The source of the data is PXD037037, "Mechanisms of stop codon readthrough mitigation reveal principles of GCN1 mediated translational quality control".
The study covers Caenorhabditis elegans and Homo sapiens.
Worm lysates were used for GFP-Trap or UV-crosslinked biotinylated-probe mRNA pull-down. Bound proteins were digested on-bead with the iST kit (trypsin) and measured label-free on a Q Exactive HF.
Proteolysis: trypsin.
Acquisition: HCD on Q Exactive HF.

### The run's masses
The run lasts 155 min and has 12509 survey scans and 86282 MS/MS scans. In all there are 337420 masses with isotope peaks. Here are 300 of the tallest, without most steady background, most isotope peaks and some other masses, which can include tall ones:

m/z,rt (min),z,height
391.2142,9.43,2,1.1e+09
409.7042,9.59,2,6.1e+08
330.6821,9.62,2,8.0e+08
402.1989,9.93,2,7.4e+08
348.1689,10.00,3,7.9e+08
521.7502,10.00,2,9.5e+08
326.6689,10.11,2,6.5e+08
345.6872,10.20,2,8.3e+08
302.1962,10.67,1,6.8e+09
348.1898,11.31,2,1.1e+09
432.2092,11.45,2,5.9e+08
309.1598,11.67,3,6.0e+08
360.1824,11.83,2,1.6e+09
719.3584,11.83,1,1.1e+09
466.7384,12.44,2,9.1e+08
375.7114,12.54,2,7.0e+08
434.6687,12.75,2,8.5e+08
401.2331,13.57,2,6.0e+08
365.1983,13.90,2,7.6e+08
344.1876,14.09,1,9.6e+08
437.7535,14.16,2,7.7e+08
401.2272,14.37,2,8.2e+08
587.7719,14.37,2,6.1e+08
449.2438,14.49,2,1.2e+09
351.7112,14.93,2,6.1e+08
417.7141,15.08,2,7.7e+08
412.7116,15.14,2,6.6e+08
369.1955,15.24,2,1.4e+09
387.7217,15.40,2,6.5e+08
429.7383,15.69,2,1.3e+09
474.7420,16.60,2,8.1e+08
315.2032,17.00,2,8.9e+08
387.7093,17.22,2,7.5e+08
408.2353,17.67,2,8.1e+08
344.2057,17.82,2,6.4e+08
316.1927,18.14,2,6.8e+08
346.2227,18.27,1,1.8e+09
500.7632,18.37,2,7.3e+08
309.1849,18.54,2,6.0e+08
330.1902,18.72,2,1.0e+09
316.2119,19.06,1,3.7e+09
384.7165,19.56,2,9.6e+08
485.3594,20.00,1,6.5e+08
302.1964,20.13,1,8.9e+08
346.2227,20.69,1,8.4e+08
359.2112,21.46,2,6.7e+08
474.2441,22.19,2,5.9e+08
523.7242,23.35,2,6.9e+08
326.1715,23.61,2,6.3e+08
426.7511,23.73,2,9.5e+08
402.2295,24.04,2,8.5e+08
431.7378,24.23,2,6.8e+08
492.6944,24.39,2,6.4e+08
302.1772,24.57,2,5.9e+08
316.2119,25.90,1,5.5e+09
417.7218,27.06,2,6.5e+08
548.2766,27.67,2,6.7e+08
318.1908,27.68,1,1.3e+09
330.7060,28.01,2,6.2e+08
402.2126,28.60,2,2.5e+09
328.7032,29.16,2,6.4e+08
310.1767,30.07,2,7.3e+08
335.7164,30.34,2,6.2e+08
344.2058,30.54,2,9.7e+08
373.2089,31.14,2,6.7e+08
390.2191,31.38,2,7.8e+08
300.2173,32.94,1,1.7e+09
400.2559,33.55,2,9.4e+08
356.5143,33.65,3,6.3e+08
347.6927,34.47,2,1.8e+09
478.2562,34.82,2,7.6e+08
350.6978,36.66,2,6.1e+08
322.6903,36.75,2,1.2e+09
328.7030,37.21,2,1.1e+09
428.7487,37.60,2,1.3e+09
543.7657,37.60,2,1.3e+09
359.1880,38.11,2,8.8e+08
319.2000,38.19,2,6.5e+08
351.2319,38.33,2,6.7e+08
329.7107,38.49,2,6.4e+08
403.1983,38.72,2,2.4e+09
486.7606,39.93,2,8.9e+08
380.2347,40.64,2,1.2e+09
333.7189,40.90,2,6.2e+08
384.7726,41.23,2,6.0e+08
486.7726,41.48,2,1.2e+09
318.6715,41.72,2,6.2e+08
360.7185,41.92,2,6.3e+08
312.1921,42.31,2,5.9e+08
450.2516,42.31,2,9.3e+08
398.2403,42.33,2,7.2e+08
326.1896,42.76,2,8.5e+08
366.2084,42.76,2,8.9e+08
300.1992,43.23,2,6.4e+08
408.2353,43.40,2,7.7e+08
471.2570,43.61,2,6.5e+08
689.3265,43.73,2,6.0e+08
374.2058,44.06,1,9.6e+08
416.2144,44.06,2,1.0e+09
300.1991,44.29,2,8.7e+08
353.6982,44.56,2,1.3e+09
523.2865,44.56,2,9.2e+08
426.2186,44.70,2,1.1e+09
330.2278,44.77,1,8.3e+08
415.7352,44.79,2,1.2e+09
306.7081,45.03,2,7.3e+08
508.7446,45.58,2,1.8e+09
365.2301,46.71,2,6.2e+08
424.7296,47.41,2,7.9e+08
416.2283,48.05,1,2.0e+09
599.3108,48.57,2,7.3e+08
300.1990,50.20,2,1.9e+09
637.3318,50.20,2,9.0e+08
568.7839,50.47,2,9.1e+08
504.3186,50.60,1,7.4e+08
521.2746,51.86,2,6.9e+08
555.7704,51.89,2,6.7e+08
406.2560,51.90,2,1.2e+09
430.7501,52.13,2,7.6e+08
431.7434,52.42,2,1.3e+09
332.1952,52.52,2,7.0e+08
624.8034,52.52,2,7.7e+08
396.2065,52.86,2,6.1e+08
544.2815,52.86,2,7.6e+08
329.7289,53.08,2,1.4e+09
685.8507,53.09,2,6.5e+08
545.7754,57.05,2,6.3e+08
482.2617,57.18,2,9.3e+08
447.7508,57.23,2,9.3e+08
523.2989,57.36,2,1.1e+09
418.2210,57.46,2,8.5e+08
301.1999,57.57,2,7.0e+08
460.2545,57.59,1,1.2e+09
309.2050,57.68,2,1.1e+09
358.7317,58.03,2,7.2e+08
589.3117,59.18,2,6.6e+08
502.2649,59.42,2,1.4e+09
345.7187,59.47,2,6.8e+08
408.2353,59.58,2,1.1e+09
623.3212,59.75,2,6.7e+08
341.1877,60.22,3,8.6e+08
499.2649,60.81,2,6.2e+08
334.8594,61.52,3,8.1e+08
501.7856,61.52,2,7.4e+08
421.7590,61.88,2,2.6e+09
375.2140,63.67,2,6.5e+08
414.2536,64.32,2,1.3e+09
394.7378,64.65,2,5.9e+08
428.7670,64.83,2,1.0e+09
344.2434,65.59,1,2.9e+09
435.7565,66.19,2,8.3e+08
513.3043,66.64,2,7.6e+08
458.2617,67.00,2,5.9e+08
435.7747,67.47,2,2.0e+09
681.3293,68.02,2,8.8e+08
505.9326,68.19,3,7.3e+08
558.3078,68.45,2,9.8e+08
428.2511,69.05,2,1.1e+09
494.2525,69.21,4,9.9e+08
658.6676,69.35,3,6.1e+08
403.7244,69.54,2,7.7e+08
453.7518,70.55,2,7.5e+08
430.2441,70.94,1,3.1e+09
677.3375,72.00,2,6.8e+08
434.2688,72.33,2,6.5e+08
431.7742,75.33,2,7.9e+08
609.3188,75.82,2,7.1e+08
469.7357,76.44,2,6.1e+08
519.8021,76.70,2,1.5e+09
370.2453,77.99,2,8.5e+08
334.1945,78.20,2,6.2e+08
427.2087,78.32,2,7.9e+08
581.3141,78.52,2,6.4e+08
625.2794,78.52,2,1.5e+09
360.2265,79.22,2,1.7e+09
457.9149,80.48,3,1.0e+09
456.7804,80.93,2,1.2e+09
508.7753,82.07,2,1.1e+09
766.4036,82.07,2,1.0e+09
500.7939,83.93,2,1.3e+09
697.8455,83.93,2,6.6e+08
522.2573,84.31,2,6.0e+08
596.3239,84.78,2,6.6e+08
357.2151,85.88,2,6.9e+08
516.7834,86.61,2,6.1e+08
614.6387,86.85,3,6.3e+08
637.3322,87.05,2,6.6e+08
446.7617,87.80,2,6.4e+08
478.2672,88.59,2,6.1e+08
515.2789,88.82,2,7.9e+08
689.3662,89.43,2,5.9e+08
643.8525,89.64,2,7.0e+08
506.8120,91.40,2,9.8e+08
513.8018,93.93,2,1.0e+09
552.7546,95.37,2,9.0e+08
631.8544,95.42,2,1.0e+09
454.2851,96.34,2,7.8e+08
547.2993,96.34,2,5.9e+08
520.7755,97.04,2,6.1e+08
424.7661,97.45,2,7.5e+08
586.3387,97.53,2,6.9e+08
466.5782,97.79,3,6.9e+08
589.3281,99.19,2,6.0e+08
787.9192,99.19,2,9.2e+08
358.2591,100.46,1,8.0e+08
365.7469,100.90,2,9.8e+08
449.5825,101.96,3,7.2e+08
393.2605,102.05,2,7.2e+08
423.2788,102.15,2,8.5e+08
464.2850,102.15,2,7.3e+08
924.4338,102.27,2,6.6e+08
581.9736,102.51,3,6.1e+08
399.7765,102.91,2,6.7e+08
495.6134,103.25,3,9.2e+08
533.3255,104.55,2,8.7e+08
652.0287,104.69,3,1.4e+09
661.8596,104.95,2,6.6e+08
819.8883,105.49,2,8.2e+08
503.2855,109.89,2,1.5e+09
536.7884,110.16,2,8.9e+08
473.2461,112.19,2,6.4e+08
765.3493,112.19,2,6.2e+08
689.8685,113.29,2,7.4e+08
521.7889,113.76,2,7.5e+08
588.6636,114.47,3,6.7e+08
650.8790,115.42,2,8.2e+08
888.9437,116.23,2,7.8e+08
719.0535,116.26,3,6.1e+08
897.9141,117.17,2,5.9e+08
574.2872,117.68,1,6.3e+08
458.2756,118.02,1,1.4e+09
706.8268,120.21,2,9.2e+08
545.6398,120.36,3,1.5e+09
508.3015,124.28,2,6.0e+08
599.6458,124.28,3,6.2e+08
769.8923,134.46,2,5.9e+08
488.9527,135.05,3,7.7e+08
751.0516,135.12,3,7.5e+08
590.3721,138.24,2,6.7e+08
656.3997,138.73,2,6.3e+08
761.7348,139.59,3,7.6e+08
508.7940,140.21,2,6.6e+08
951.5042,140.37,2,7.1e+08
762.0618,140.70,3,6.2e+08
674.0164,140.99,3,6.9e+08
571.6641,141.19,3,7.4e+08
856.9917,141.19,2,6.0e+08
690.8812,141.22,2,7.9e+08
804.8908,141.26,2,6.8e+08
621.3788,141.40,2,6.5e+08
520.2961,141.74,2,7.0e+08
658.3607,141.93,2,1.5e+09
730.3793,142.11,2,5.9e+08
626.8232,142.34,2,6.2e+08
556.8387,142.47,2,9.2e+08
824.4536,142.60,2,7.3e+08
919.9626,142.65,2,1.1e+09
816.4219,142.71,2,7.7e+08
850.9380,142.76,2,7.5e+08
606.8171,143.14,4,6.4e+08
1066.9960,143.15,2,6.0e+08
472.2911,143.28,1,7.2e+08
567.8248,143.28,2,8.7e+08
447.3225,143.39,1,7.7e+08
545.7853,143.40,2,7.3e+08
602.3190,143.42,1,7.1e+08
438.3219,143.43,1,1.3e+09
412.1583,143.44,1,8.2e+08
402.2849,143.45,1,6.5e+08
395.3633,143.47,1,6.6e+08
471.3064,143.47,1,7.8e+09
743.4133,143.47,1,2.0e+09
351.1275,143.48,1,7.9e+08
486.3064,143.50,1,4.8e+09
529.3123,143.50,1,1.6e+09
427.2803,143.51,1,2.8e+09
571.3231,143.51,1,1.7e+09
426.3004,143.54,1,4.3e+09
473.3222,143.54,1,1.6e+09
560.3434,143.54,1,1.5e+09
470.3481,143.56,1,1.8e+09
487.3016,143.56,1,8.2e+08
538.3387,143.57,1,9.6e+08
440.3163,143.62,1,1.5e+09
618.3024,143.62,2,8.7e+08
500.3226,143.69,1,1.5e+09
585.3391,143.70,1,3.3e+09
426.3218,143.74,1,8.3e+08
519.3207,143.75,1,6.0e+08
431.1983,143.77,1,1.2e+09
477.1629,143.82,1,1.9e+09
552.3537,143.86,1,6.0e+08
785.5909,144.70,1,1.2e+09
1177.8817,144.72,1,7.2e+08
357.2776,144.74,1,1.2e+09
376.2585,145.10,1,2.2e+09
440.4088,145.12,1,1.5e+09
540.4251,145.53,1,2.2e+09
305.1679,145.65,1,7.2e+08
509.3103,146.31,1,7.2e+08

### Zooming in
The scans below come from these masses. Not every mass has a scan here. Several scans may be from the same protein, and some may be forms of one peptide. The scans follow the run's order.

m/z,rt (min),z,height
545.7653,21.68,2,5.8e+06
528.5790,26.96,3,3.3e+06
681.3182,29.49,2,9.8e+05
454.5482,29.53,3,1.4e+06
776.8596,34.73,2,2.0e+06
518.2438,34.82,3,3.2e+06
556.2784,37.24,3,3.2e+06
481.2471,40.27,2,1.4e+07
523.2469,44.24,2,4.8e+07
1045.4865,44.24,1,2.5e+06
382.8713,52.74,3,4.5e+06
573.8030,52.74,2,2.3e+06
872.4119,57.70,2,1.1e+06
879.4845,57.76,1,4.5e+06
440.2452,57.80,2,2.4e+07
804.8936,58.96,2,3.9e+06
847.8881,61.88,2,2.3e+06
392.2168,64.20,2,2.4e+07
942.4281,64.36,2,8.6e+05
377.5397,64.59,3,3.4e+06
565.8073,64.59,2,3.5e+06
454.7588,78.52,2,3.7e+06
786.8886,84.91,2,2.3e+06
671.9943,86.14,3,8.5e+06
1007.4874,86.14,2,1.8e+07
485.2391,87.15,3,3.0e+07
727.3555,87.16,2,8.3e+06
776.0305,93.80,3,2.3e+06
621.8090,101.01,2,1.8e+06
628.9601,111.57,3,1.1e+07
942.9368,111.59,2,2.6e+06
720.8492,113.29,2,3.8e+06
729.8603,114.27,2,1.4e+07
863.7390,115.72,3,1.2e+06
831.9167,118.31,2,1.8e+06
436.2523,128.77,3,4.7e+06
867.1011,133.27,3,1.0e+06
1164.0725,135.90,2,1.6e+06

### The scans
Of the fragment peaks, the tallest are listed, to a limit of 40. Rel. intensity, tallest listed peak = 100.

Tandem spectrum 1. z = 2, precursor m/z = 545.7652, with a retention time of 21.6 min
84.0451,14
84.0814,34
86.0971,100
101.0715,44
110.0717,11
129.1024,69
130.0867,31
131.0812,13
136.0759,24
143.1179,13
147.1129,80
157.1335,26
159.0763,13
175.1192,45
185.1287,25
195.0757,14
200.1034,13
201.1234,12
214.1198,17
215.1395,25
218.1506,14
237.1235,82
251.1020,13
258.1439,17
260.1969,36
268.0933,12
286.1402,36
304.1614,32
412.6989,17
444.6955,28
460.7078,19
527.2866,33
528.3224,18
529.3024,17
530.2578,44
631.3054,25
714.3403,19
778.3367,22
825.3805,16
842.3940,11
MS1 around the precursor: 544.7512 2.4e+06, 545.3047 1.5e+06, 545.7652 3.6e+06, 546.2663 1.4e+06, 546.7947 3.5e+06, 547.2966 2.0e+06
Fragment assignments: 84.0451 is immonium E-18, 86.0971 is immonium L/I, 101.0715 is immonium Q, 157.1335 is a_2, 175.1192 is y_1, 185.1287 is b_2, 304.1614 is y_2, 444.6955 is y_7-18^2, 530.2578 is y_4, 631.3054 is y_5, 714.3403 is y_6-64, 778.3367 is y_6
ID: LAQM[Oxidation]TPEER
Reliability: 0.99
Protein: NUCleoBindin homolog (nucb-1, Q8MQ51)

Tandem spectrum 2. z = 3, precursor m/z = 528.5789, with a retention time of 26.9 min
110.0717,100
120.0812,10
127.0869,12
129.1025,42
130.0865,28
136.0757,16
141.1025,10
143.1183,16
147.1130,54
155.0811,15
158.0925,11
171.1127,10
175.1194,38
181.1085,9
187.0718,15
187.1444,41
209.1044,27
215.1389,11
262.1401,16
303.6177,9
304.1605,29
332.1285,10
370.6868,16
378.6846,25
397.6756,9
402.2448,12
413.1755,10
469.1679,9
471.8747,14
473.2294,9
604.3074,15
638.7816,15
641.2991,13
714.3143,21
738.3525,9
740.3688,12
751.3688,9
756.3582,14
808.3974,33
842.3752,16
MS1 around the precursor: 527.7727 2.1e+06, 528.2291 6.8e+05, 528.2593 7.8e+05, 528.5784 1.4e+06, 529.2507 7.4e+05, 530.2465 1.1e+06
Fragment assignments: 110.0717 is immonium H, 120.0812 is immonium F, 143.1183 is a_2, 158.0925 is y_1-17, 171.1127 is b_2, 175.1194 is y_1, 402.2448 is y_3, 469.1679 is internal HSDE, 471.8747 is y_12^3, 473.2294 is y_8^2, 604.3074 is y_5, 638.7816 is y_11^2, 751.3688 is y_6, 808.3974 is y_7
ID: VAHSDEHGFSDQVR
Reliability: 0.99
Protein: 6-phosphofructo-2-kinase/fructose-2,6-bisphosphatase (pfkb-1.2, Q21122)

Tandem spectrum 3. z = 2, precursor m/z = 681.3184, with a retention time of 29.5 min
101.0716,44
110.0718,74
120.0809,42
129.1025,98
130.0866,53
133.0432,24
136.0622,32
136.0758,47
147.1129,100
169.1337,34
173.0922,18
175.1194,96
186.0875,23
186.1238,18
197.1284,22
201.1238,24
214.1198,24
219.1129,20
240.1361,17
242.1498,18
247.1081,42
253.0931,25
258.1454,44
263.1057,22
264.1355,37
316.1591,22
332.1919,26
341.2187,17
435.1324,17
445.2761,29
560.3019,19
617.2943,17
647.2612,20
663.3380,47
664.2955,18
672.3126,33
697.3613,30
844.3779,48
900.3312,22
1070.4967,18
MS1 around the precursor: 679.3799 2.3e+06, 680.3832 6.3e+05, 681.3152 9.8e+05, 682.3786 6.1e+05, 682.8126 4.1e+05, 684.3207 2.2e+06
Fragment assignments: 101.0716 is a_1, 110.0718 is immonium H, 129.1025 is y_1-18, 130.0866 is y_1-17, 133.0432 is immonium C(cam), 136.0758 is immonium Y, 147.1129 is y_1, 186.0875 is internal GQ, 186.1238 is internal NV-28, 214.1198 is internal NV, 253.0931 is internal HD, 258.1454 is y_2-17, 264.1355 is a_2, 332.1919 is y_3, 435.1324 is b_3-17, 445.2761 is y_4, 560.3019 is y_5, 647.2612 is b_5-18, 672.3126 is precursor-18^2, 697.3613 is y_6, 900.3312 is b_7-17, 1070.4967 is y_9
ID: QYC[Carbamidomethyl]NVHDIGQK
Reliability: 0.99
Protein: Peptidase A1 domain-containing protein (asp-13, Q22972)

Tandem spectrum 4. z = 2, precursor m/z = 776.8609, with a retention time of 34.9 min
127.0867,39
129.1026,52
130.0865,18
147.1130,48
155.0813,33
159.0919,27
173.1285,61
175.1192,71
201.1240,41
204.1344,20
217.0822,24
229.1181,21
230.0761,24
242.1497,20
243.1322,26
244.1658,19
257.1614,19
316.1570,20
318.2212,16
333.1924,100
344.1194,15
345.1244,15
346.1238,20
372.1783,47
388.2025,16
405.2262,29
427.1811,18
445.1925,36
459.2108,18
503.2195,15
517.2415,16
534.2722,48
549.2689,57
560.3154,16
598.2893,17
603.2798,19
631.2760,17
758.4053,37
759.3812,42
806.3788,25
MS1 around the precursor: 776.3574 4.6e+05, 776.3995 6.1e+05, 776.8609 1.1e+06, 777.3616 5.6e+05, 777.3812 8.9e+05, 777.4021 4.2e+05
Fragment assignments: 129.1026 is y_1-18, 130.0865 is y_1-17, 147.1130 is y_1, 173.1285 is a_2, 201.1240 is b_2, 244.1658 is a_3, 560.3154 is y_4, 806.3788 is y_6
ID: TVADM[Oxidation]NVMDEQRK
Reliability: 0.90
Protein: NUCleoBindin homolog (nucb-1, Q8MQ51)

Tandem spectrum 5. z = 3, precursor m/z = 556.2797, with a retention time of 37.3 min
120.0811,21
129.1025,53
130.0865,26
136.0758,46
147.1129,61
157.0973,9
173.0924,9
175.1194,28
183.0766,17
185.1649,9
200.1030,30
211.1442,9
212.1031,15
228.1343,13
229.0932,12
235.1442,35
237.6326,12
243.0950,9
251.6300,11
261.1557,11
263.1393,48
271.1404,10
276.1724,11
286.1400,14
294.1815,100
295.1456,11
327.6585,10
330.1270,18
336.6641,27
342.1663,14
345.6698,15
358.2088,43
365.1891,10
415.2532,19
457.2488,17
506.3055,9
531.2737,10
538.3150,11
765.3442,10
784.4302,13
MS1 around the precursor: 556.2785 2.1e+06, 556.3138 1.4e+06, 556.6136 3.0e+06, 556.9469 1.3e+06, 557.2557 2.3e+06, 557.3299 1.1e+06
Fragment assignments: 129.1025 is y_1-18, 130.0865 is y_1-17, 136.0758 is immonium Y, 147.1129 is y_1, 251.6300 is b_4^2, 261.1557 is y_2, 286.1400 is b_5-18^2, 295.1456 is b_5^2, 336.6641 is b_6-18^2, 345.6698 is b_6^2, 358.2088 is y_3, 365.1891 is b_3, 765.3442 is y_6
ID: HLNHSTIVYEDPNK
Reliability: 0.99
Protein: WD_REPEATS_REGION domain-containing protein (swan-1, Q93758)

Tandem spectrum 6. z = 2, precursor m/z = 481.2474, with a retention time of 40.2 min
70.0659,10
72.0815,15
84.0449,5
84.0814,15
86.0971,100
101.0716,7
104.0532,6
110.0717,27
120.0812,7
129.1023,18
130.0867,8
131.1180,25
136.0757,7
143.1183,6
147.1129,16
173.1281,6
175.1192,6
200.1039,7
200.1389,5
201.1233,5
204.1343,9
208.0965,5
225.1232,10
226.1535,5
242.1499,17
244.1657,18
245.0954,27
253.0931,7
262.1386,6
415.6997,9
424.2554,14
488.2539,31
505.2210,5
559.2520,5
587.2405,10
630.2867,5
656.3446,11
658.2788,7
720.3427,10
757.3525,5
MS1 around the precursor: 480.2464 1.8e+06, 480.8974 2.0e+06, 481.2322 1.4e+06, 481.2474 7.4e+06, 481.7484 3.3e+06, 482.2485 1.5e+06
Fragment assignments: 70.0659 is immonium P, 84.0449 is immonium Q-17, 84.0814 is immonium K-17, 86.0971 is immonium L/I, 101.0716 is immonium Q, 104.0532 is immonium M, 129.1023 is y_1-18, 130.0867 is y_1-17, 147.1129 is y_1, 225.1232 is b_2-17, 226.1535 is y_2-18, 242.1499 is b_2, 244.1657 is y_2, 245.0954 is internal PM[Oxidation], 415.6997 is y_7-18^2, 424.2554 is y_4-64, 488.2539 is y_4, 656.3446 is y_6-64, 720.3427 is y_6
ID: IQTMPM[Oxidation]PK
Reliability: 0.75
Other possibilities: IQTMP[Oxidation]MPK (confidence 0.25)
The doubt is over which residue is modified.
Protein: Protein dif-1 (dif-1, Q27257)

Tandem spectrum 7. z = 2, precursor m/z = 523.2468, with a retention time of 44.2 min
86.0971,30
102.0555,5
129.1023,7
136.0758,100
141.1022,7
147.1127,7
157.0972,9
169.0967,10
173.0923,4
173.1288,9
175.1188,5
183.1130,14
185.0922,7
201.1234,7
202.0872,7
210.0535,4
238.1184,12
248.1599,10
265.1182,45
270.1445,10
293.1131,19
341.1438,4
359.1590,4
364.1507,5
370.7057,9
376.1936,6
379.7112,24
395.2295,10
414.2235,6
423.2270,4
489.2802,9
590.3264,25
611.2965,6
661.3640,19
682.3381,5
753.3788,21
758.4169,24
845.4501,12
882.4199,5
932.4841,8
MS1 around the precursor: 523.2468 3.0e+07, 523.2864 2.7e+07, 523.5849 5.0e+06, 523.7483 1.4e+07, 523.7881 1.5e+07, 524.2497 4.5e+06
Fragment assignments: 102.0555 is immonium E, 129.1023 is y_1-18, 136.0758 is immonium Y, 147.1127 is y_1, 248.1599 is y_2, 265.1182 is a_2, 293.1131 is b_2, 359.1590 is internal EAAS, 364.1507 is b_3, 395.2295 is y_3, 611.2965 is y_5, 682.3381 is y_6, 753.3788 is y_7, 882.4199 is y_8
ID: YEAASEFTK
Reliability: 0.99
Protein: DUF148 domain-containing protein (CELE_K02B7.3, O45637)
Likely also present: LSSPATLNSR/2 at m/z 523.29, with 175.1188 is y_1, 201.1234 is b_2, 376.1936 is y_3, 489.2802 is y_4, 590.3264 is y_5, 661.3640 is y_6, 758.4169 is y_7, 845.4501 is y_8, 932.4841 is y_9

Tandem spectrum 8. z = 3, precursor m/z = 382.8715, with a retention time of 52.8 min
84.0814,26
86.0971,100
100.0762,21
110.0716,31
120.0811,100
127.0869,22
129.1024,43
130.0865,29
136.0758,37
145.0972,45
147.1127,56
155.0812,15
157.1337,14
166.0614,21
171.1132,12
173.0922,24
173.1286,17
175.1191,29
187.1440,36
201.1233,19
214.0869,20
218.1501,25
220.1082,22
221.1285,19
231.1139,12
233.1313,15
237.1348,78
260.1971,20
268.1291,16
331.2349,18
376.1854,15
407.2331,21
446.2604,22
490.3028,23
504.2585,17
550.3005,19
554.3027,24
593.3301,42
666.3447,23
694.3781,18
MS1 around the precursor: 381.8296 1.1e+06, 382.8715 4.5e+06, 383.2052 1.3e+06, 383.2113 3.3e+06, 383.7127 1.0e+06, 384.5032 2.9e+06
Fragment assignments: 84.0814 is immonium K-17, 86.0971 is immonium L/I, 110.0716 is immonium H, 120.0811 is immonium F, 129.1024 is y_1-18, 130.0865 is y_1-17, 147.1127 is y_1, 237.1348 is b_2, 260.1971 is y_2, 407.2331 is y_3, 490.3028 is y_4-64, 504.2585 is b_5-18, 554.3027 is y_4
ID: VHPTSAFM[Oxidation]IK
Reliability: 0.99
Protein: J domain-containing protein (dnj-9, P91243)

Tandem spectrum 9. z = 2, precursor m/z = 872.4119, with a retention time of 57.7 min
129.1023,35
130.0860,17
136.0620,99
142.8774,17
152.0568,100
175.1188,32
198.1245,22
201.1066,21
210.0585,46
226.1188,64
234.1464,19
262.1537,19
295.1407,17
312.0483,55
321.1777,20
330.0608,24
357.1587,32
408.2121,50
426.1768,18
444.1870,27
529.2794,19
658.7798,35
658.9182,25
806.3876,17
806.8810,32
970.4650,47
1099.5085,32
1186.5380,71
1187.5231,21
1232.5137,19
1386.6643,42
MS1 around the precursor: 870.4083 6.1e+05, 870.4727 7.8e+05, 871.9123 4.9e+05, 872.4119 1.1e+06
Fragment assignments: 129.1023 is y_1-18, 130.0860 is y_1-17, 201.1066 is a_2, 234.1464 is y_2, 321.1777 is y_3, 357.1587 is b_3, 408.2121 is y_4, 426.1768 is b_4-18, 444.1870 is b_4, 806.3876 is y_16^2, 970.4650 is y_10, 1099.5085 is y_11, 1186.5380 is y_12, 1386.6643 is y_14
ID: MPQSLSESSSSTISSSK selected as M+1
Reliability: 0.99
Protein: RSD-2 domain-containing protein (rsd-2, Q9XUE3)

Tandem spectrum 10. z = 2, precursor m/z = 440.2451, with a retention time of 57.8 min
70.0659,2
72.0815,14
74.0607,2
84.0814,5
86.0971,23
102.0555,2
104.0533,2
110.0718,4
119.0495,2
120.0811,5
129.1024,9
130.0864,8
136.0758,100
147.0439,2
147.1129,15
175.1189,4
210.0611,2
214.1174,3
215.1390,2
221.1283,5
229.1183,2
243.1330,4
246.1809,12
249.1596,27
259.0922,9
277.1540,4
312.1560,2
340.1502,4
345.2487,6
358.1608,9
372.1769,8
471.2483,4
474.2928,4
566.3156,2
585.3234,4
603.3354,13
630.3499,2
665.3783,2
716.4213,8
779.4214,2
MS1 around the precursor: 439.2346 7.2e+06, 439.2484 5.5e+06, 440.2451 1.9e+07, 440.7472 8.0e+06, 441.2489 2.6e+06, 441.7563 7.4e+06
Fragment assignments: 72.0815 is immonium V, 84.0814 is immonium K-17, 86.0971 is immonium L/I, 102.0555 is immonium E, 129.1024 is y_1-18, 130.0864 is y_1-17, 136.0758 is immonium Y, 147.1129 is y_1, 215.1390 is internal LE-28, 229.1183 is internal EV, 243.1330 is internal LE, 246.1809 is y_2, 249.1596 is a_2, 259.0922 is internal EE, 277.1540 is b_2, 340.1502 is internal EEV-18, 345.2487 is y_3, 358.1608 is internal EEV, 372.1769 is internal LEE, 471.2483 is internal LEEV, 474.2928 is y_4, 585.3234 is y_5-18, 603.3354 is y_5, 716.4213 is y_6
ID: YLEEVVK
Reliability: 0.99
Protein: NUCleoBindin homolog (nucb-1, Q8MQ51)

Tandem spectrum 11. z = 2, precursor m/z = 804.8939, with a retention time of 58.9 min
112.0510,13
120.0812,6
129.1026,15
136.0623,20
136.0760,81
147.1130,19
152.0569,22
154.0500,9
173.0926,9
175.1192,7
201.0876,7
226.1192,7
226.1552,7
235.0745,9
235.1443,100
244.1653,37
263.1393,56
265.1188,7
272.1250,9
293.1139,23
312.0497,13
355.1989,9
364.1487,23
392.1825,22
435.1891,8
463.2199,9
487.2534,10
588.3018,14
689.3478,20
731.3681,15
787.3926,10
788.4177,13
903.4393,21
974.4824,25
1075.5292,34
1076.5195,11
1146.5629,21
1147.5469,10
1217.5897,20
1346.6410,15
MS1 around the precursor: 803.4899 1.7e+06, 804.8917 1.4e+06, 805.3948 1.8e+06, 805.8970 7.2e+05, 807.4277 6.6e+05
Fragment assignments: 129.1026 is y_1-18, 136.0760 is immonium Y, 147.1130 is y_1, 173.0926 is internal AT, 201.0876 is internal EA, 226.1552 is y_2-18, 235.1443 is a_2, 244.1653 is y_2, 263.1393 is b_2, 265.1188 is internal YE-28, 272.1250 is internal EAA, 293.1139 is internal YE, 355.1989 is y_3-18, 364.1487 is internal YEA, 392.1825 is b_3, 435.1891 is internal YEAA, 463.2199 is b_4, 487.2534 is y_4, 588.3018 is y_5, 689.3478 is y_6, 788.4177 is y_7, 903.4393 is y_8, 974.4824 is y_9, 1075.5292 is y_10, 1146.5629 is y_11, 1346.6410 is y_13
ID: VYEAATADVTTNEPK
Reliability: 0.99
Protein: DUF148 domain-containing protein (CELE_K02B7.3, O45637)

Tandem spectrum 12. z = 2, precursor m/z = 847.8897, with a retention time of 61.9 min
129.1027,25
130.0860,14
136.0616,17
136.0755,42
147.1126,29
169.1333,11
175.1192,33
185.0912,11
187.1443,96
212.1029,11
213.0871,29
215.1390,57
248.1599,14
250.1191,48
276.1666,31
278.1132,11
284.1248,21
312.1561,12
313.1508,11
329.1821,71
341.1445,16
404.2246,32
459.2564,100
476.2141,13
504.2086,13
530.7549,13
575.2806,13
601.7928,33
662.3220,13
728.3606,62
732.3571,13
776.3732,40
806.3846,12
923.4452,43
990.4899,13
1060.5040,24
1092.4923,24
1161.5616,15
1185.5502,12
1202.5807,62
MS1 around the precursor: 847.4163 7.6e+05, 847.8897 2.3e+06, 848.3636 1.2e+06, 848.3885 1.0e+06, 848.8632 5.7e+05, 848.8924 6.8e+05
Fragment assignments: 129.1027 is y_1-18, 130.0860 is y_1-17, 136.0755 is immonium Y, 147.1126 is y_1, 169.1333 is a_2, 248.1599 is y_2, 278.1132 is internal GYG, 284.1248 is internal PDA, 312.1561 is b_3, 313.1508 is internal PNT, 341.1445 is internal PDAG, 459.2564 is y_4, 504.2086 is internal PDAGY, 728.3606 is y_7, 1092.4923 is y_11
ID: VPDAGYGSGYPGDPNTK
Reliability: 0.90
Protein: Ribonuclease H2 subunit A (rnh-2, Q9U6P6)

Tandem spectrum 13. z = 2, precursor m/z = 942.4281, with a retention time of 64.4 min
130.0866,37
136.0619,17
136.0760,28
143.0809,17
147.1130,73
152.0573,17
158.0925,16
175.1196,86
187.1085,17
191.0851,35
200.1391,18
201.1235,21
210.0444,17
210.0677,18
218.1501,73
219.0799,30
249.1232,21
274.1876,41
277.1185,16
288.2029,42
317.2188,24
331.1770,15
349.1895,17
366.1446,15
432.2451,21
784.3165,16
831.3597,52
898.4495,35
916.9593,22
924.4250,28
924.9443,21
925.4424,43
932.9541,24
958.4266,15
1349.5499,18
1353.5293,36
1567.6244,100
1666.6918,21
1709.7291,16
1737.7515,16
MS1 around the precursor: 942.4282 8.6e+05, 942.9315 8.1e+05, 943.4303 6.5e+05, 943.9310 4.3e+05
Fragment assignments: 130.0866 is y_1-17, 147.1130 is y_1, 191.0851 is a_2, 200.1391 is y_2-18, 201.1235 is y_2-17, 218.1501 is y_2, 219.0799 is b_2, 249.1232 is internal FE-28, 277.1185 is internal FE, 317.2188 is y_3, 366.1446 is b_3, 432.2451 is y_4, 784.3165 is b_13^2, 1353.5293 is b_11, 1567.6244 is b_13, 1666.6918 is b_14, 1737.7515 is b_15
ID: SMFEDNSREQEVDVAK
Reliability: 0.90
Protein: J domain-containing protein (dnj-9, P91243)

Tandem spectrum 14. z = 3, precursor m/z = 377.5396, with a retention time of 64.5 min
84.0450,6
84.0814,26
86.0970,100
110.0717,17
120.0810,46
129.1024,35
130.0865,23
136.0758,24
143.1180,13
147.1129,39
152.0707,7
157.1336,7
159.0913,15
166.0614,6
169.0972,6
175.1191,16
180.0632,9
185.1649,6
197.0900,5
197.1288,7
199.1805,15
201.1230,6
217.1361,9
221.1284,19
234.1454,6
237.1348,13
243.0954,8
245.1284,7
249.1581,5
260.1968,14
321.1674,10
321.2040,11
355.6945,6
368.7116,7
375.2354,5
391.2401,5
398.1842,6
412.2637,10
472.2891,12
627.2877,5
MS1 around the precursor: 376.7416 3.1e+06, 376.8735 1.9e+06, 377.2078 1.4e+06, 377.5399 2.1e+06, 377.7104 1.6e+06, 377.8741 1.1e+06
Relative to scan 8, this peptide measures about 16.00 Da lighter. Recurring here: that scan's b_2, y_1 and y_2. Moved by the same mass: scan 8's y_3 to 391.2401.
Fragment assignments: 84.0814 is immonium K-17, 86.0970 is immonium L/I, 110.0717 is immonium H, 120.0810 is immonium F, 129.1024 is y_1-18, 130.0865 is y_1-17, 147.1129 is y_1, 237.1348 is b_2, 260.1968 is y_2, 391.2401 is y_3
ID: VHPTSAFMIK
Reliability: 0.90
Protein: J domain-containing protein (dnj-9, P91243)

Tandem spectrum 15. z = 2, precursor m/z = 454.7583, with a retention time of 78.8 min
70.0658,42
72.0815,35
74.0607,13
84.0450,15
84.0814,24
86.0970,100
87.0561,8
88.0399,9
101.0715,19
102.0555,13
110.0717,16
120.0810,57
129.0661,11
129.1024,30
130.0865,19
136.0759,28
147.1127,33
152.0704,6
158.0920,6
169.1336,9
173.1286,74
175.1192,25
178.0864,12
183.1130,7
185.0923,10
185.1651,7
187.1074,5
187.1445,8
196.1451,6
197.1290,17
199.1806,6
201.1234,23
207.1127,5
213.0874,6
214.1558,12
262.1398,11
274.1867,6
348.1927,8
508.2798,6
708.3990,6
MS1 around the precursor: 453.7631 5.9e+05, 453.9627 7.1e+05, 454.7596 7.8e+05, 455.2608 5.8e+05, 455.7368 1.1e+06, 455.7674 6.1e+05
Fragment assignments: 72.0815 is immonium V, 74.0607 is a_1, 84.0814 is immonium K-17, 86.0970 is immonium L/I, 88.0399 is immonium D, 120.0810 is immonium F, 129.1024 is y_1-18, 130.0865 is y_1-17, 147.1127 is y_1, 173.1286 is a_2, 183.1130 is b_2-18, 187.1074 is internal VS, 201.1234 is b_2, 262.1398 is y_2, 348.1927 is internal SIF, 508.2798 is y_4, 708.3990 is y_6
ID: TVSIFVDK
Reliability: 0.95
Protein: rRNA methyltransferase 1, mitochondrial (CELE_Y45F3A.9, Q9XWY8)

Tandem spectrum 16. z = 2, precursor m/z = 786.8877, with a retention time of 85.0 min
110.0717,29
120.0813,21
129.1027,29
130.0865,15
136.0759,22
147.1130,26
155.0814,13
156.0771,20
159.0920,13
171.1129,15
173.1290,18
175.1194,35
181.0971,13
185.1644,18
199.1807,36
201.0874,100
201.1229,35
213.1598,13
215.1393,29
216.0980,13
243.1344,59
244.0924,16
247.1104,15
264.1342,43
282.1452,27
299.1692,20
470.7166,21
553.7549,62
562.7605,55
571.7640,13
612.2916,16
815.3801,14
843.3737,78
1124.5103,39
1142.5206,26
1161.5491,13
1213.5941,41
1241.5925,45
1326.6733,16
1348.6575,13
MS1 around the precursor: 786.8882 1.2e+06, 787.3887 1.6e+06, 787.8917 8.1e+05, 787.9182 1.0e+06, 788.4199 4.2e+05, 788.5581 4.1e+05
Fragment assignments: 159.0920 is immonium W, 201.0874 is y_2-18, 470.7166 is b_8^2, 562.7605 is b_10-18^2, 571.7640 is b_10^2, 612.2916 is b_11-18^2, 815.3801 is a_7, 843.3737 is b_7, 1124.5103 is b_10-18, 1142.5206 is b_10, 1213.5941 is a_11, 1241.5925 is b_11
ID: AWRGENEPTTVIEA
Reliability: 0.80
Protein: MARVEL domain-containing protein (CELE_K09G1.1, Q9XVL1), if the peptide is right

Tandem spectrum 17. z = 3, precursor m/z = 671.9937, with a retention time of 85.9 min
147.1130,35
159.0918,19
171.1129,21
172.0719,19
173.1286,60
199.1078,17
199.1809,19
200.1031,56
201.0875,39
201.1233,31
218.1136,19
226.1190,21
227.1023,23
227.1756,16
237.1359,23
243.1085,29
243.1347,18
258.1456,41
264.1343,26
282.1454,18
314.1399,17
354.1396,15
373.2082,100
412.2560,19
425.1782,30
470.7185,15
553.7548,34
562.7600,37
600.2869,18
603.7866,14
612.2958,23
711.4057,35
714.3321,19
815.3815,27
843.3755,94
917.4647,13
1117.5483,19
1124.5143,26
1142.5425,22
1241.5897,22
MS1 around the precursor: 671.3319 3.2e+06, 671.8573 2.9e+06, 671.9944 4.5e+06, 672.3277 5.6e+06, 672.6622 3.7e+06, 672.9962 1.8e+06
Fragment assignments: 159.0918 is immonium W, 200.1031 is y_2-18, 201.0875 is y_2-17, 218.1136 is y_2, 243.1085 is internal AGN, 470.7185 is b_8^2, 562.7600 is b_10-18^2, 600.2869 is b_5, 612.2958 is b_11-18^2, 714.3321 is b_6, 815.3815 is a_7, 843.3755 is b_7, 1124.5143 is b_10-18, 1241.5897 is b_11
ID: AWRGENEPTTVIEAGNAQA
Reliability: 0.90
Protein: MARVEL domain-containing protein (CELE_K09G1.1, Q9XVL1)

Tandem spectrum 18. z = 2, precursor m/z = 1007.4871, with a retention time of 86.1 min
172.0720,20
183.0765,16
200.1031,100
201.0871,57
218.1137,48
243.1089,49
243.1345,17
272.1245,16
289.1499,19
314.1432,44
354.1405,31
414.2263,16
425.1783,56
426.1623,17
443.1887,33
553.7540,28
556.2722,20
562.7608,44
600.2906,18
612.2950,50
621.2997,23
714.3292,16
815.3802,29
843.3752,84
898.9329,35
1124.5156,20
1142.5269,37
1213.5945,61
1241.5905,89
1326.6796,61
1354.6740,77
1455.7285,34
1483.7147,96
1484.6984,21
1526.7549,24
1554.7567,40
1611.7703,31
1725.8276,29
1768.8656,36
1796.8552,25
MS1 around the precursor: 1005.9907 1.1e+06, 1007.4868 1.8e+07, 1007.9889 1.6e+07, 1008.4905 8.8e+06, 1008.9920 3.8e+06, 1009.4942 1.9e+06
The same neutral mass as scan 17, at another charge and at about the same time. Shared peaks include that scan's b_5, b_6, b_7, b_11 and y_2.
Fragment assignments: 172.0720 is internal GN, 200.1031 is y_2-18, 201.0871 is y_2-17, 218.1137 is y_2, 243.1089 is internal AGN, 243.1345 is internal IE, 272.1245 is y_3-17, 289.1499 is y_3, 414.2263 is b_3, 443.1887 is y_5-17, 562.7608 is b_10-18^2, 600.2906 is b_5, 612.2950 is b_11-18^2, 621.2997 is b_11^2, 714.3292 is b_6, 815.3802 is a_7, 843.3752 is b_7, 898.9329 is b_17^2, 1124.5156 is b_10-18, 1142.5269 is b_10, 1213.5945 is a_11, 1241.5905 is b_11, 1326.6796 is a_12, 1354.6740 is b_12, 1455.7285 is a_13, 1483.7147 is b_13, 1526.7549 is a_14, 1554.7567 is b_14, 1611.7703 is b_15, 1725.8276 is b_16, 1768.8656 is a_17, 1796.8552 is b_17
ID: AWRGENEPTTVIEAGNAQA
Reliability: 0.99
Protein: MARVEL domain-containing protein (CELE_K09G1.1, Q9XVL1)

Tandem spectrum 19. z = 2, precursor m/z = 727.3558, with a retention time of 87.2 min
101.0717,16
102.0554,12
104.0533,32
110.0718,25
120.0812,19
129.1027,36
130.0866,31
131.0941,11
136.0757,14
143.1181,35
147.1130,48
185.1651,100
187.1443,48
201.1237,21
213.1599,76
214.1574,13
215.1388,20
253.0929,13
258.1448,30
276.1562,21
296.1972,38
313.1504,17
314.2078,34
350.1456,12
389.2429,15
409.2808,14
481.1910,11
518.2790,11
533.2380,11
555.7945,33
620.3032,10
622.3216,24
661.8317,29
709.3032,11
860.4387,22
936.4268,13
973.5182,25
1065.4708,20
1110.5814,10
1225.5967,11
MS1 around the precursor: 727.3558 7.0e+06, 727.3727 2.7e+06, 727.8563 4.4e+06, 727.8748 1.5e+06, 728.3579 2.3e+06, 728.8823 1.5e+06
Fragment assignments: 101.0717 is immonium Q, 102.0554 is immonium E, 104.0533 is immonium M, 110.0718 is immonium H, 129.1027 is y_1-18, 130.0866 is y_1-17, 147.1130 is y_1, 253.0929 is internal DH, 258.1448 is y_2-18, 276.1562 is y_2, 350.1456 is internal PDH, 389.2429 is y_3, 481.1910 is b_4, 518.2790 is y_4, 533.2380 is b_9^2, 555.7945 is y_9^2, 661.8317 is y_11^2, 709.3032 is b_6, 860.4387 is y_7, 936.4268 is b_8, 973.5182 is y_8, 1065.4708 is b_9, 1110.5814 is y_9
ID: MPDHLDVQELEK
Reliability: 0.99
Protein: NUCleoBindin homolog (nucb-1, Q8MQ51)

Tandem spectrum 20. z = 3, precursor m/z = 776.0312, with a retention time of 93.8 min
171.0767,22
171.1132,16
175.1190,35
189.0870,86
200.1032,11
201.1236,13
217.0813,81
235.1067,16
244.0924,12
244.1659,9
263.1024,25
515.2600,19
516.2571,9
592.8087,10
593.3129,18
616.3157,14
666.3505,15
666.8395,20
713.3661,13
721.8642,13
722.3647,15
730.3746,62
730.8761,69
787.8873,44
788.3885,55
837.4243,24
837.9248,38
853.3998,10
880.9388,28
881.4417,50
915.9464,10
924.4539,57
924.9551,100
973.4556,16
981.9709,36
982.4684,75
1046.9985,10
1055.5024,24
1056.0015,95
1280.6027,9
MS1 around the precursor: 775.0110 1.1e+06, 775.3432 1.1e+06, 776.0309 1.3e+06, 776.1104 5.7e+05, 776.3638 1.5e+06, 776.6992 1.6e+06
Fragment assignments: 171.1132 is internal GI, 175.1190 is y_1, 189.0870 is a_2, 217.0813 is b_2, 235.1067 is internal FD-28, 244.0924 is internal DQ, 263.1024 is internal FD, 515.2600 is y_4, 592.8087 is y_10^2, 666.3505 is y_11^2, 721.8642 is y_12-17^2, 722.3647 is y_12-17^2 13C, 730.3746 is y_12^2, 730.8761 is y_12^2 13C, 787.8873 is y_13^2, 788.3885 is y_13^2 13C, 837.4243 is y_14^2, 837.9248 is y_14^2 13C, 880.9388 is y_15^2, 881.4417 is y_15^2 13C, 915.9464 is y_16-17^2, 924.4539 is y_16^2, 924.9551 is y_16^2 13C, 973.4556 is y_17-17^2, 981.9709 is y_17^2, 982.4684 is y_17^2 13C, 1046.9985 is y_18-17^2, 1055.5024 is y_18^2
ID: SEFDSSVDQFGIQTNRPNER
Reliability: 0.99
Protein: Protein containing ALS2cr12 (ALS2CR12) signature (pals-37, B6EU63)

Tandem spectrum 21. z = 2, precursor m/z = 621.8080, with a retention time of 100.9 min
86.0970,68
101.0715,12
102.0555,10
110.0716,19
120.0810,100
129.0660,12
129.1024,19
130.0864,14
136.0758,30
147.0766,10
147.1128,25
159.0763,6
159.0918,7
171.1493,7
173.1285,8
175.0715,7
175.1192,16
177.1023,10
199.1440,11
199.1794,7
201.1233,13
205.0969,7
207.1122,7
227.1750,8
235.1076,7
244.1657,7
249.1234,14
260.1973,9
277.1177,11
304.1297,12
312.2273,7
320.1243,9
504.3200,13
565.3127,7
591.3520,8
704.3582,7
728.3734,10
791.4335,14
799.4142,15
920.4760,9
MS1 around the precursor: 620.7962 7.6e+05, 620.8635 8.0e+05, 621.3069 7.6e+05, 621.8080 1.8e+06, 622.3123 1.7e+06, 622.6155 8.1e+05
Fragment assignments: 86.0970 is immonium L/I, 102.0555 is immonium E, 120.0810 is immonium F, 129.1024 is y_1-18, 130.0864 is y_1-17, 147.0766 is a_2, 147.1128 is y_1, 175.0715 is b_2, 207.1122 is internal SF-28, 235.1076 is internal SF, 249.1234 is internal FE-28, 260.1973 is y_2, 277.1177 is internal FE, 304.1297 is b_3-18, 504.3200 is y_4, 591.3520 is y_5, 791.4335 is y_7, 920.4760 is y_8
ID: SSFEAESPFLK selected as M+1
Reliability: 0.90
Other possibilities: GASDLAYYLNR (confidence 0.05)
Different peptides fit this precursor.

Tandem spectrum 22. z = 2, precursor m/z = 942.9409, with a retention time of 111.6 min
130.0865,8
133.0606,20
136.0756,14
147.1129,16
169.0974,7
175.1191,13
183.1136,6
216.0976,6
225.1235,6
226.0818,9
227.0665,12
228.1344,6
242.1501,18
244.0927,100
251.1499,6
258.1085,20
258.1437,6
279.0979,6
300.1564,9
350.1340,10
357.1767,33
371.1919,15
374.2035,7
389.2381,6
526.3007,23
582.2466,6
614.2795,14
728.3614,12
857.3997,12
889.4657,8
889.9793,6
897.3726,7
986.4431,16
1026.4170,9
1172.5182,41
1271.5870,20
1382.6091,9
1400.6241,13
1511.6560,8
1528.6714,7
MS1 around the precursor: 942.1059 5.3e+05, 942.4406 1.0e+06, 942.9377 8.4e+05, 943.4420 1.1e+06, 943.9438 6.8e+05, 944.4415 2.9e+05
Fragment assignments: 130.0865 is y_1-17, 147.1129 is y_1, 216.0976 is a_2, 226.0818 is b_2-18, 227.0665 is b_2-17, 242.1501 is internal QL, 244.0927 is b_2, 251.1499 is internal HL, 258.1085 is internal QE, 258.1437 is y_2-18, 357.1767 is b_3, 371.1919 is internal LQE, 389.2381 is y_3, 526.3007 is y_4, 614.2795 is b_5, 728.3614 is y_6, 857.3997 is y_7, 986.4431 is y_8, 1172.5182 is y_9, 1271.5870 is y_10, 1382.6091 is y_11-18, 1400.6241 is y_11, 1511.6560 is y_12-17, 1528.6714 is y_12
ID: DQLQEVWEESDHLEK
Reliability: 0.99
Protein: NUCleoBindin homolog (nucb-1, Q8MQ51)

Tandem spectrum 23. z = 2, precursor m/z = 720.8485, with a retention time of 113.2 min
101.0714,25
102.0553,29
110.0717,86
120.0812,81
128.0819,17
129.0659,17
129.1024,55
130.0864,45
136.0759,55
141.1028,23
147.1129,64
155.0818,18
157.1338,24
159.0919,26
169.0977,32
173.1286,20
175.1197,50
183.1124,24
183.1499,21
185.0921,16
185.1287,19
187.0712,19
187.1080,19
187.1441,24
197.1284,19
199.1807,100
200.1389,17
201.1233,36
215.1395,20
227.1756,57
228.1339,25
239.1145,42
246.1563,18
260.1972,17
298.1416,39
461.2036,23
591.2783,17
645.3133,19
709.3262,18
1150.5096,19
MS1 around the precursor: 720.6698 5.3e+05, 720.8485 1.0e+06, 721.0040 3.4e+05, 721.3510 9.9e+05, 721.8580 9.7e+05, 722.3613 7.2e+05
Fragment assignments: 101.0714 is immonium Q, 102.0553 is immonium E, 120.0812 is immonium F, 129.1024 is y_1-18, 130.0864 is y_1-17, 147.1129 is y_1, 159.0919 is immonium W, 199.1807 is a_2, 227.1756 is b_2, 709.3262 is y_6, 1150.5096 is y_10-64
ID: ILFDGWSAQEM[Oxidation]K
Reliability: 0.90
Protein: GH18 domain-containing protein (chil-10, Q18607)

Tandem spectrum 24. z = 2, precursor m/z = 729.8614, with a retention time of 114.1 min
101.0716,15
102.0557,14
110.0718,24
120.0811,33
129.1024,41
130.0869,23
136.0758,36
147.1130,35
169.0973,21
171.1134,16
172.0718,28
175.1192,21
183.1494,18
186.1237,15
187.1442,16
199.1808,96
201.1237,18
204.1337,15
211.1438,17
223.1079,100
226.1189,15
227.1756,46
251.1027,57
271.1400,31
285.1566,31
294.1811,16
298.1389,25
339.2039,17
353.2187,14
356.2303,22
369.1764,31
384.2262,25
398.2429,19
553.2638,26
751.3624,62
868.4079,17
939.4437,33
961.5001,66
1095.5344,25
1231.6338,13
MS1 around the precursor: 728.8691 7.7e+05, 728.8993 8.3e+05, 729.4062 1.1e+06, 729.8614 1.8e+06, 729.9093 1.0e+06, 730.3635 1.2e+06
Fragment assignments: 120.0811 is immonium F, 129.1024 is y_1-18, 130.0869 is y_1-17, 136.0758 is immonium Y, 147.1130 is y_1, 223.1079 is a_2, 251.1027 is b_2, 294.1811 is y_2, 553.2638 is y_5, 868.4079 is y_8, 939.4437 is y_9, 1095.5344 is y_11
ID: SYLGVADTVGSDFK
Reliability: 0.99
Protein: Peptidase A1 domain-containing protein (asp-13, Q22972)

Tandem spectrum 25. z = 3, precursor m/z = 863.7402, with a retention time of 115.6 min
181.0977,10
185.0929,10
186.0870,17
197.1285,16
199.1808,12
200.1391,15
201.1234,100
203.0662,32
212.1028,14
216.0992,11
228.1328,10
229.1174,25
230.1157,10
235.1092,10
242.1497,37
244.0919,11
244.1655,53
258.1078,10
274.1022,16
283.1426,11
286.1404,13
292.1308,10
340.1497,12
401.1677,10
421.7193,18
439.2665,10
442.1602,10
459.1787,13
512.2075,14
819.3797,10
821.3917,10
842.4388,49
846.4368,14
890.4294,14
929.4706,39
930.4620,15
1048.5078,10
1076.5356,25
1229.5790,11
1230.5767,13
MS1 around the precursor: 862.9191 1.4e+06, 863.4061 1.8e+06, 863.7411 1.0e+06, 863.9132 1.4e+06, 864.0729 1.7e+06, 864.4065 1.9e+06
Fragment assignments: 203.0662 is b_2, 258.1078 is internal AAD, 274.1022 is b_3, 421.7193 is y_8^2, 442.1602 is b_5-17, 459.1787 is b_5, 512.2075 is b_6-18, 842.4388 is y_8, 929.4706 is y_9, 1076.5356 is y_10
ID: SDANAADAIHGANASFFSPNNADALK
Reliability: 0.60
Protein: 6-phosphofructo-2-kinase/fructose-2,6-bisphosphatase (pfkb-1.2, Q21122), if the peptide is right

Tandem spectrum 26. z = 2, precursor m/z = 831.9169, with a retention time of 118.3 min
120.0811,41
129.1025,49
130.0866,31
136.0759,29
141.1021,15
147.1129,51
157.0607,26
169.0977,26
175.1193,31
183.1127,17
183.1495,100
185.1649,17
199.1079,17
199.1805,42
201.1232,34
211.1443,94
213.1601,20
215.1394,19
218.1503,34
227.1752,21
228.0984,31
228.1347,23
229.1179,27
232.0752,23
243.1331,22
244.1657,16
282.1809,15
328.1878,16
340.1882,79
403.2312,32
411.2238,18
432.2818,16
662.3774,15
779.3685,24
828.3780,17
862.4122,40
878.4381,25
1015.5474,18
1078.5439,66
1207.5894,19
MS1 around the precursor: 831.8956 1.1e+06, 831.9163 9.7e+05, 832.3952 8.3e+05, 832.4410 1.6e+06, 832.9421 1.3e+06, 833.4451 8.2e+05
Fragment assignments: 129.1025 is y_1-18, 130.0866 is y_1-17, 147.1129 is y_1, 157.0607 is b_2-18, 201.1232 is y_2-17, 218.1503 is y_2, 228.0984 is b_3-18, 282.1809 is internal APL, 340.1882 is internal PLE, 411.2238 is internal APLE, 432.2818 is y_4, 662.3774 is y_6, 1078.5439 is y_9, 1207.5894 is y_10
ID: SSAPLEPTW[Dioxidation]TETLAK
Reliability: 0.40
Protein: Rab5-interacting protein (CELE_F44E7.9, O16254), if the peptide is right

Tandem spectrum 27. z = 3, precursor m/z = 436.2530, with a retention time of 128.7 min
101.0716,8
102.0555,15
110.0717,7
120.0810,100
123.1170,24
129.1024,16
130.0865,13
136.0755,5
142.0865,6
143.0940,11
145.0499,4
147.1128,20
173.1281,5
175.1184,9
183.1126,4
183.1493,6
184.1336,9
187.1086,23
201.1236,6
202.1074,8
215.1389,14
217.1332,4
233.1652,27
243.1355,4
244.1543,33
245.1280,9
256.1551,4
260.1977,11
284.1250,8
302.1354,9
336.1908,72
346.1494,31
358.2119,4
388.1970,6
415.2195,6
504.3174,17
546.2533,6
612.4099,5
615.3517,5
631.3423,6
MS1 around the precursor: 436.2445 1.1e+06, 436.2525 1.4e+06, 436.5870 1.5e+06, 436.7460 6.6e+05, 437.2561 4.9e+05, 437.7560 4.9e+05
Fragment assignments: 101.0716 is immonium Q, 120.0810 is immonium F, 129.1024 is y_1-18, 130.0865 is y_1-17, 147.1128 is y_1, 233.1652 is a_2, 260.1977 is y_2, 358.2119 is internal PFL, 415.2195 is internal IDK[Carboxymethyl], 504.3174 is y_4, 615.3517 is y_5-17
ID: FIDK[Carboxymethyl]LQPFLK
Reliability: 0.35
Protein: Saposin B-type domain-containing protein (spp-10, Q18276), if the peptide is right

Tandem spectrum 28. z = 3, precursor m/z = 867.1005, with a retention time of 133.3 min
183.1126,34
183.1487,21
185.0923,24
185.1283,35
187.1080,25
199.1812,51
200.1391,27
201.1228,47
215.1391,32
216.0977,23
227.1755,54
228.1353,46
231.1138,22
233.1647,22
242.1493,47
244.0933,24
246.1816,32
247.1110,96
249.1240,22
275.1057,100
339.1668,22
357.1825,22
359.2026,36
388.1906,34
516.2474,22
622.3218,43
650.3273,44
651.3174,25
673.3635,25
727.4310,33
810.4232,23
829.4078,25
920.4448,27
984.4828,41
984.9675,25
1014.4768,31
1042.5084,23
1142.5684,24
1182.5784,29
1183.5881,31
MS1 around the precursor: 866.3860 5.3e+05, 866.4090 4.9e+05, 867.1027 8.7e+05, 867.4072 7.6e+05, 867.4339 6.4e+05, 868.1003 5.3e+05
Fragment assignments: -
ID: not identified

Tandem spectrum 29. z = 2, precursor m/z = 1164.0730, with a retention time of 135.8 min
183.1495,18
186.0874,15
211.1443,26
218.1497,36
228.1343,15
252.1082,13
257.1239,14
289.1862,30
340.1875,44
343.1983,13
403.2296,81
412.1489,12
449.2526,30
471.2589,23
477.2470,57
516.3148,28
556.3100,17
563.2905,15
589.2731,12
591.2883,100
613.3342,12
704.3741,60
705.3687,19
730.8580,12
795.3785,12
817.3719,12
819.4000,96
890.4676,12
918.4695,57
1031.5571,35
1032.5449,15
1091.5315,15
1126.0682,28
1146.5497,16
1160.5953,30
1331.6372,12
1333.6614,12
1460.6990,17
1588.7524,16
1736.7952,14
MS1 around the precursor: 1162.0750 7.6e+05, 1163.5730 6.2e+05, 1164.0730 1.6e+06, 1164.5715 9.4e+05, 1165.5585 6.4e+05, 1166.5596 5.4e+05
Fragment assignments: -
ID: no peptide assigned

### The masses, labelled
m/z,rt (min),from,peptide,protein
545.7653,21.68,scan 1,LAQM[Oxidation]TPEER,nucb-1
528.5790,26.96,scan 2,VAHSDEHGFSDQVR,pfkb-1.2
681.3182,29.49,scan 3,QYC[Carbamidomethyl]NVHDIGQK,asp-13
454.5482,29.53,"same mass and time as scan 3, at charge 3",QYC[Carbamidomethyl]NVHDIGQK,asp-13
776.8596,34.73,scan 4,TVADM[Oxidation]NVMDEQRK,nucb-1
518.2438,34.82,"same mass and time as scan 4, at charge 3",TVADM[Oxidation]NVMDEQRK,nucb-1
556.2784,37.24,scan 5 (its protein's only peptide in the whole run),HLNHSTIVYEDPNK,swan-1 (rests on one peptide)
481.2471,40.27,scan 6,IQTMPM[Oxidation]PK (site uncertain),dif-1
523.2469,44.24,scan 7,YEAASEFTK,DUF148 domain-containing protein (O45637)
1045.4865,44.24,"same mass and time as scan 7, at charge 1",YEAASEFTK,DUF148 domain-containing protein (O45637)
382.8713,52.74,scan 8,VHPTSAFM[Oxidation]IK,dnj-9
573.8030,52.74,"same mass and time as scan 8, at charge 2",VHPTSAFM[Oxidation]IK,dnj-9
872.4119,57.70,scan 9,MPQSLSESSSSTISSSK selected as M+1,rsd-2
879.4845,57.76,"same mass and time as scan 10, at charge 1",YLEEVVK,nucb-1
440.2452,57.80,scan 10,YLEEVVK,nucb-1
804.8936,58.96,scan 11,VYEAATADVTTNEPK,DUF148 domain-containing protein (O45637)
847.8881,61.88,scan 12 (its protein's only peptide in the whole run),VPDAGYGSGYPGDPNTK,rnh-2 (rests on one peptide)
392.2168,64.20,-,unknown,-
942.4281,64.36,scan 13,SMFEDNSREQEVDVAK,dnj-9
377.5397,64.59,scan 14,VHPTSAFMIK,dnj-9
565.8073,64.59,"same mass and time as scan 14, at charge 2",VHPTSAFMIK,dnj-9
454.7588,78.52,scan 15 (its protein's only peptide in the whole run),TVSIFVDK,"rRNA methyltransferase 1, mitochondrial (Q9XWY8) (rests on one peptide)"
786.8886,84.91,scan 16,AWRGENEPTTVIEA (uncertain),"MARVEL domain-containing protein (Q9XVL1), if the peptide is right"
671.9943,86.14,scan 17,AWRGENEPTTVIEAGNAQA,MARVEL domain-containing protein (Q9XVL1)
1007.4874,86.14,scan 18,AWRGENEPTTVIEAGNAQA,MARVEL domain-containing protein (Q9XVL1)
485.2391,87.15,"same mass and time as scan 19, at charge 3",MPDHLDVQELEK,nucb-1
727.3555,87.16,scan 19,MPDHLDVQELEK,nucb-1
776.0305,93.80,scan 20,SEFDSSVDQFGIQTNRPNER,pals-37
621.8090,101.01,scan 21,SSFEAESPFLK selected as M+1,-
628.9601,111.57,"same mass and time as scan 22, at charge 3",DQLQEVWEESDHLEK,nucb-1
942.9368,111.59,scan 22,DQLQEVWEESDHLEK,nucb-1
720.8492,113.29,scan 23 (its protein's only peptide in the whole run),ILFDGWSAQEM[Oxidation]K,chil-10 (rests on one peptide)
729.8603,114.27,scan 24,SYLGVADTVGSDFK,asp-13
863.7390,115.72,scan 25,SDANAADAIHGANASFFSPNNADALK (uncertain),"pfkb-1.2, if the peptide is right"
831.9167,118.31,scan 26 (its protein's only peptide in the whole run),SSAPLEPTW[Dioxidation]TETLAK (only a guess),"Rab5-interacting protein (O16254), if the peptide is right (rests on one peptide)"
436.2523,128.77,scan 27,FIDK[Carboxymethyl]LQPFLK (only a guess),"spp-10, if the peptide is right"
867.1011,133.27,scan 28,unknown,-
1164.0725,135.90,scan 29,unknown,-

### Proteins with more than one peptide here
- Scans 1, 4, 10, 19 and 22: 5 peptides of NUCleoBindin homolog (nucb-1, Q8MQ51). These scans cover residues 74-80, 150-161, 174-186, 204-212 and 239-253 of its 467 residues.
- Scans 3 and 24: 2 peptides of Peptidase A1 domain-containing protein (asp-13, Q22972). These scans cover residues 161-174 and 370-380 of its 389 residues.
- Scans 7 and 11: 2 peptides of DUF148 domain-containing protein (CELE_K02B7.3, O45637). These scans cover residues 77-85 and 95-109 of its 119 residues.
- Scans 8, 13 and 14: 2 peptides of J domain-containing protein (dnj-9, P91243). These scans cover residues 135-144 and 424-439 of its 564 residues.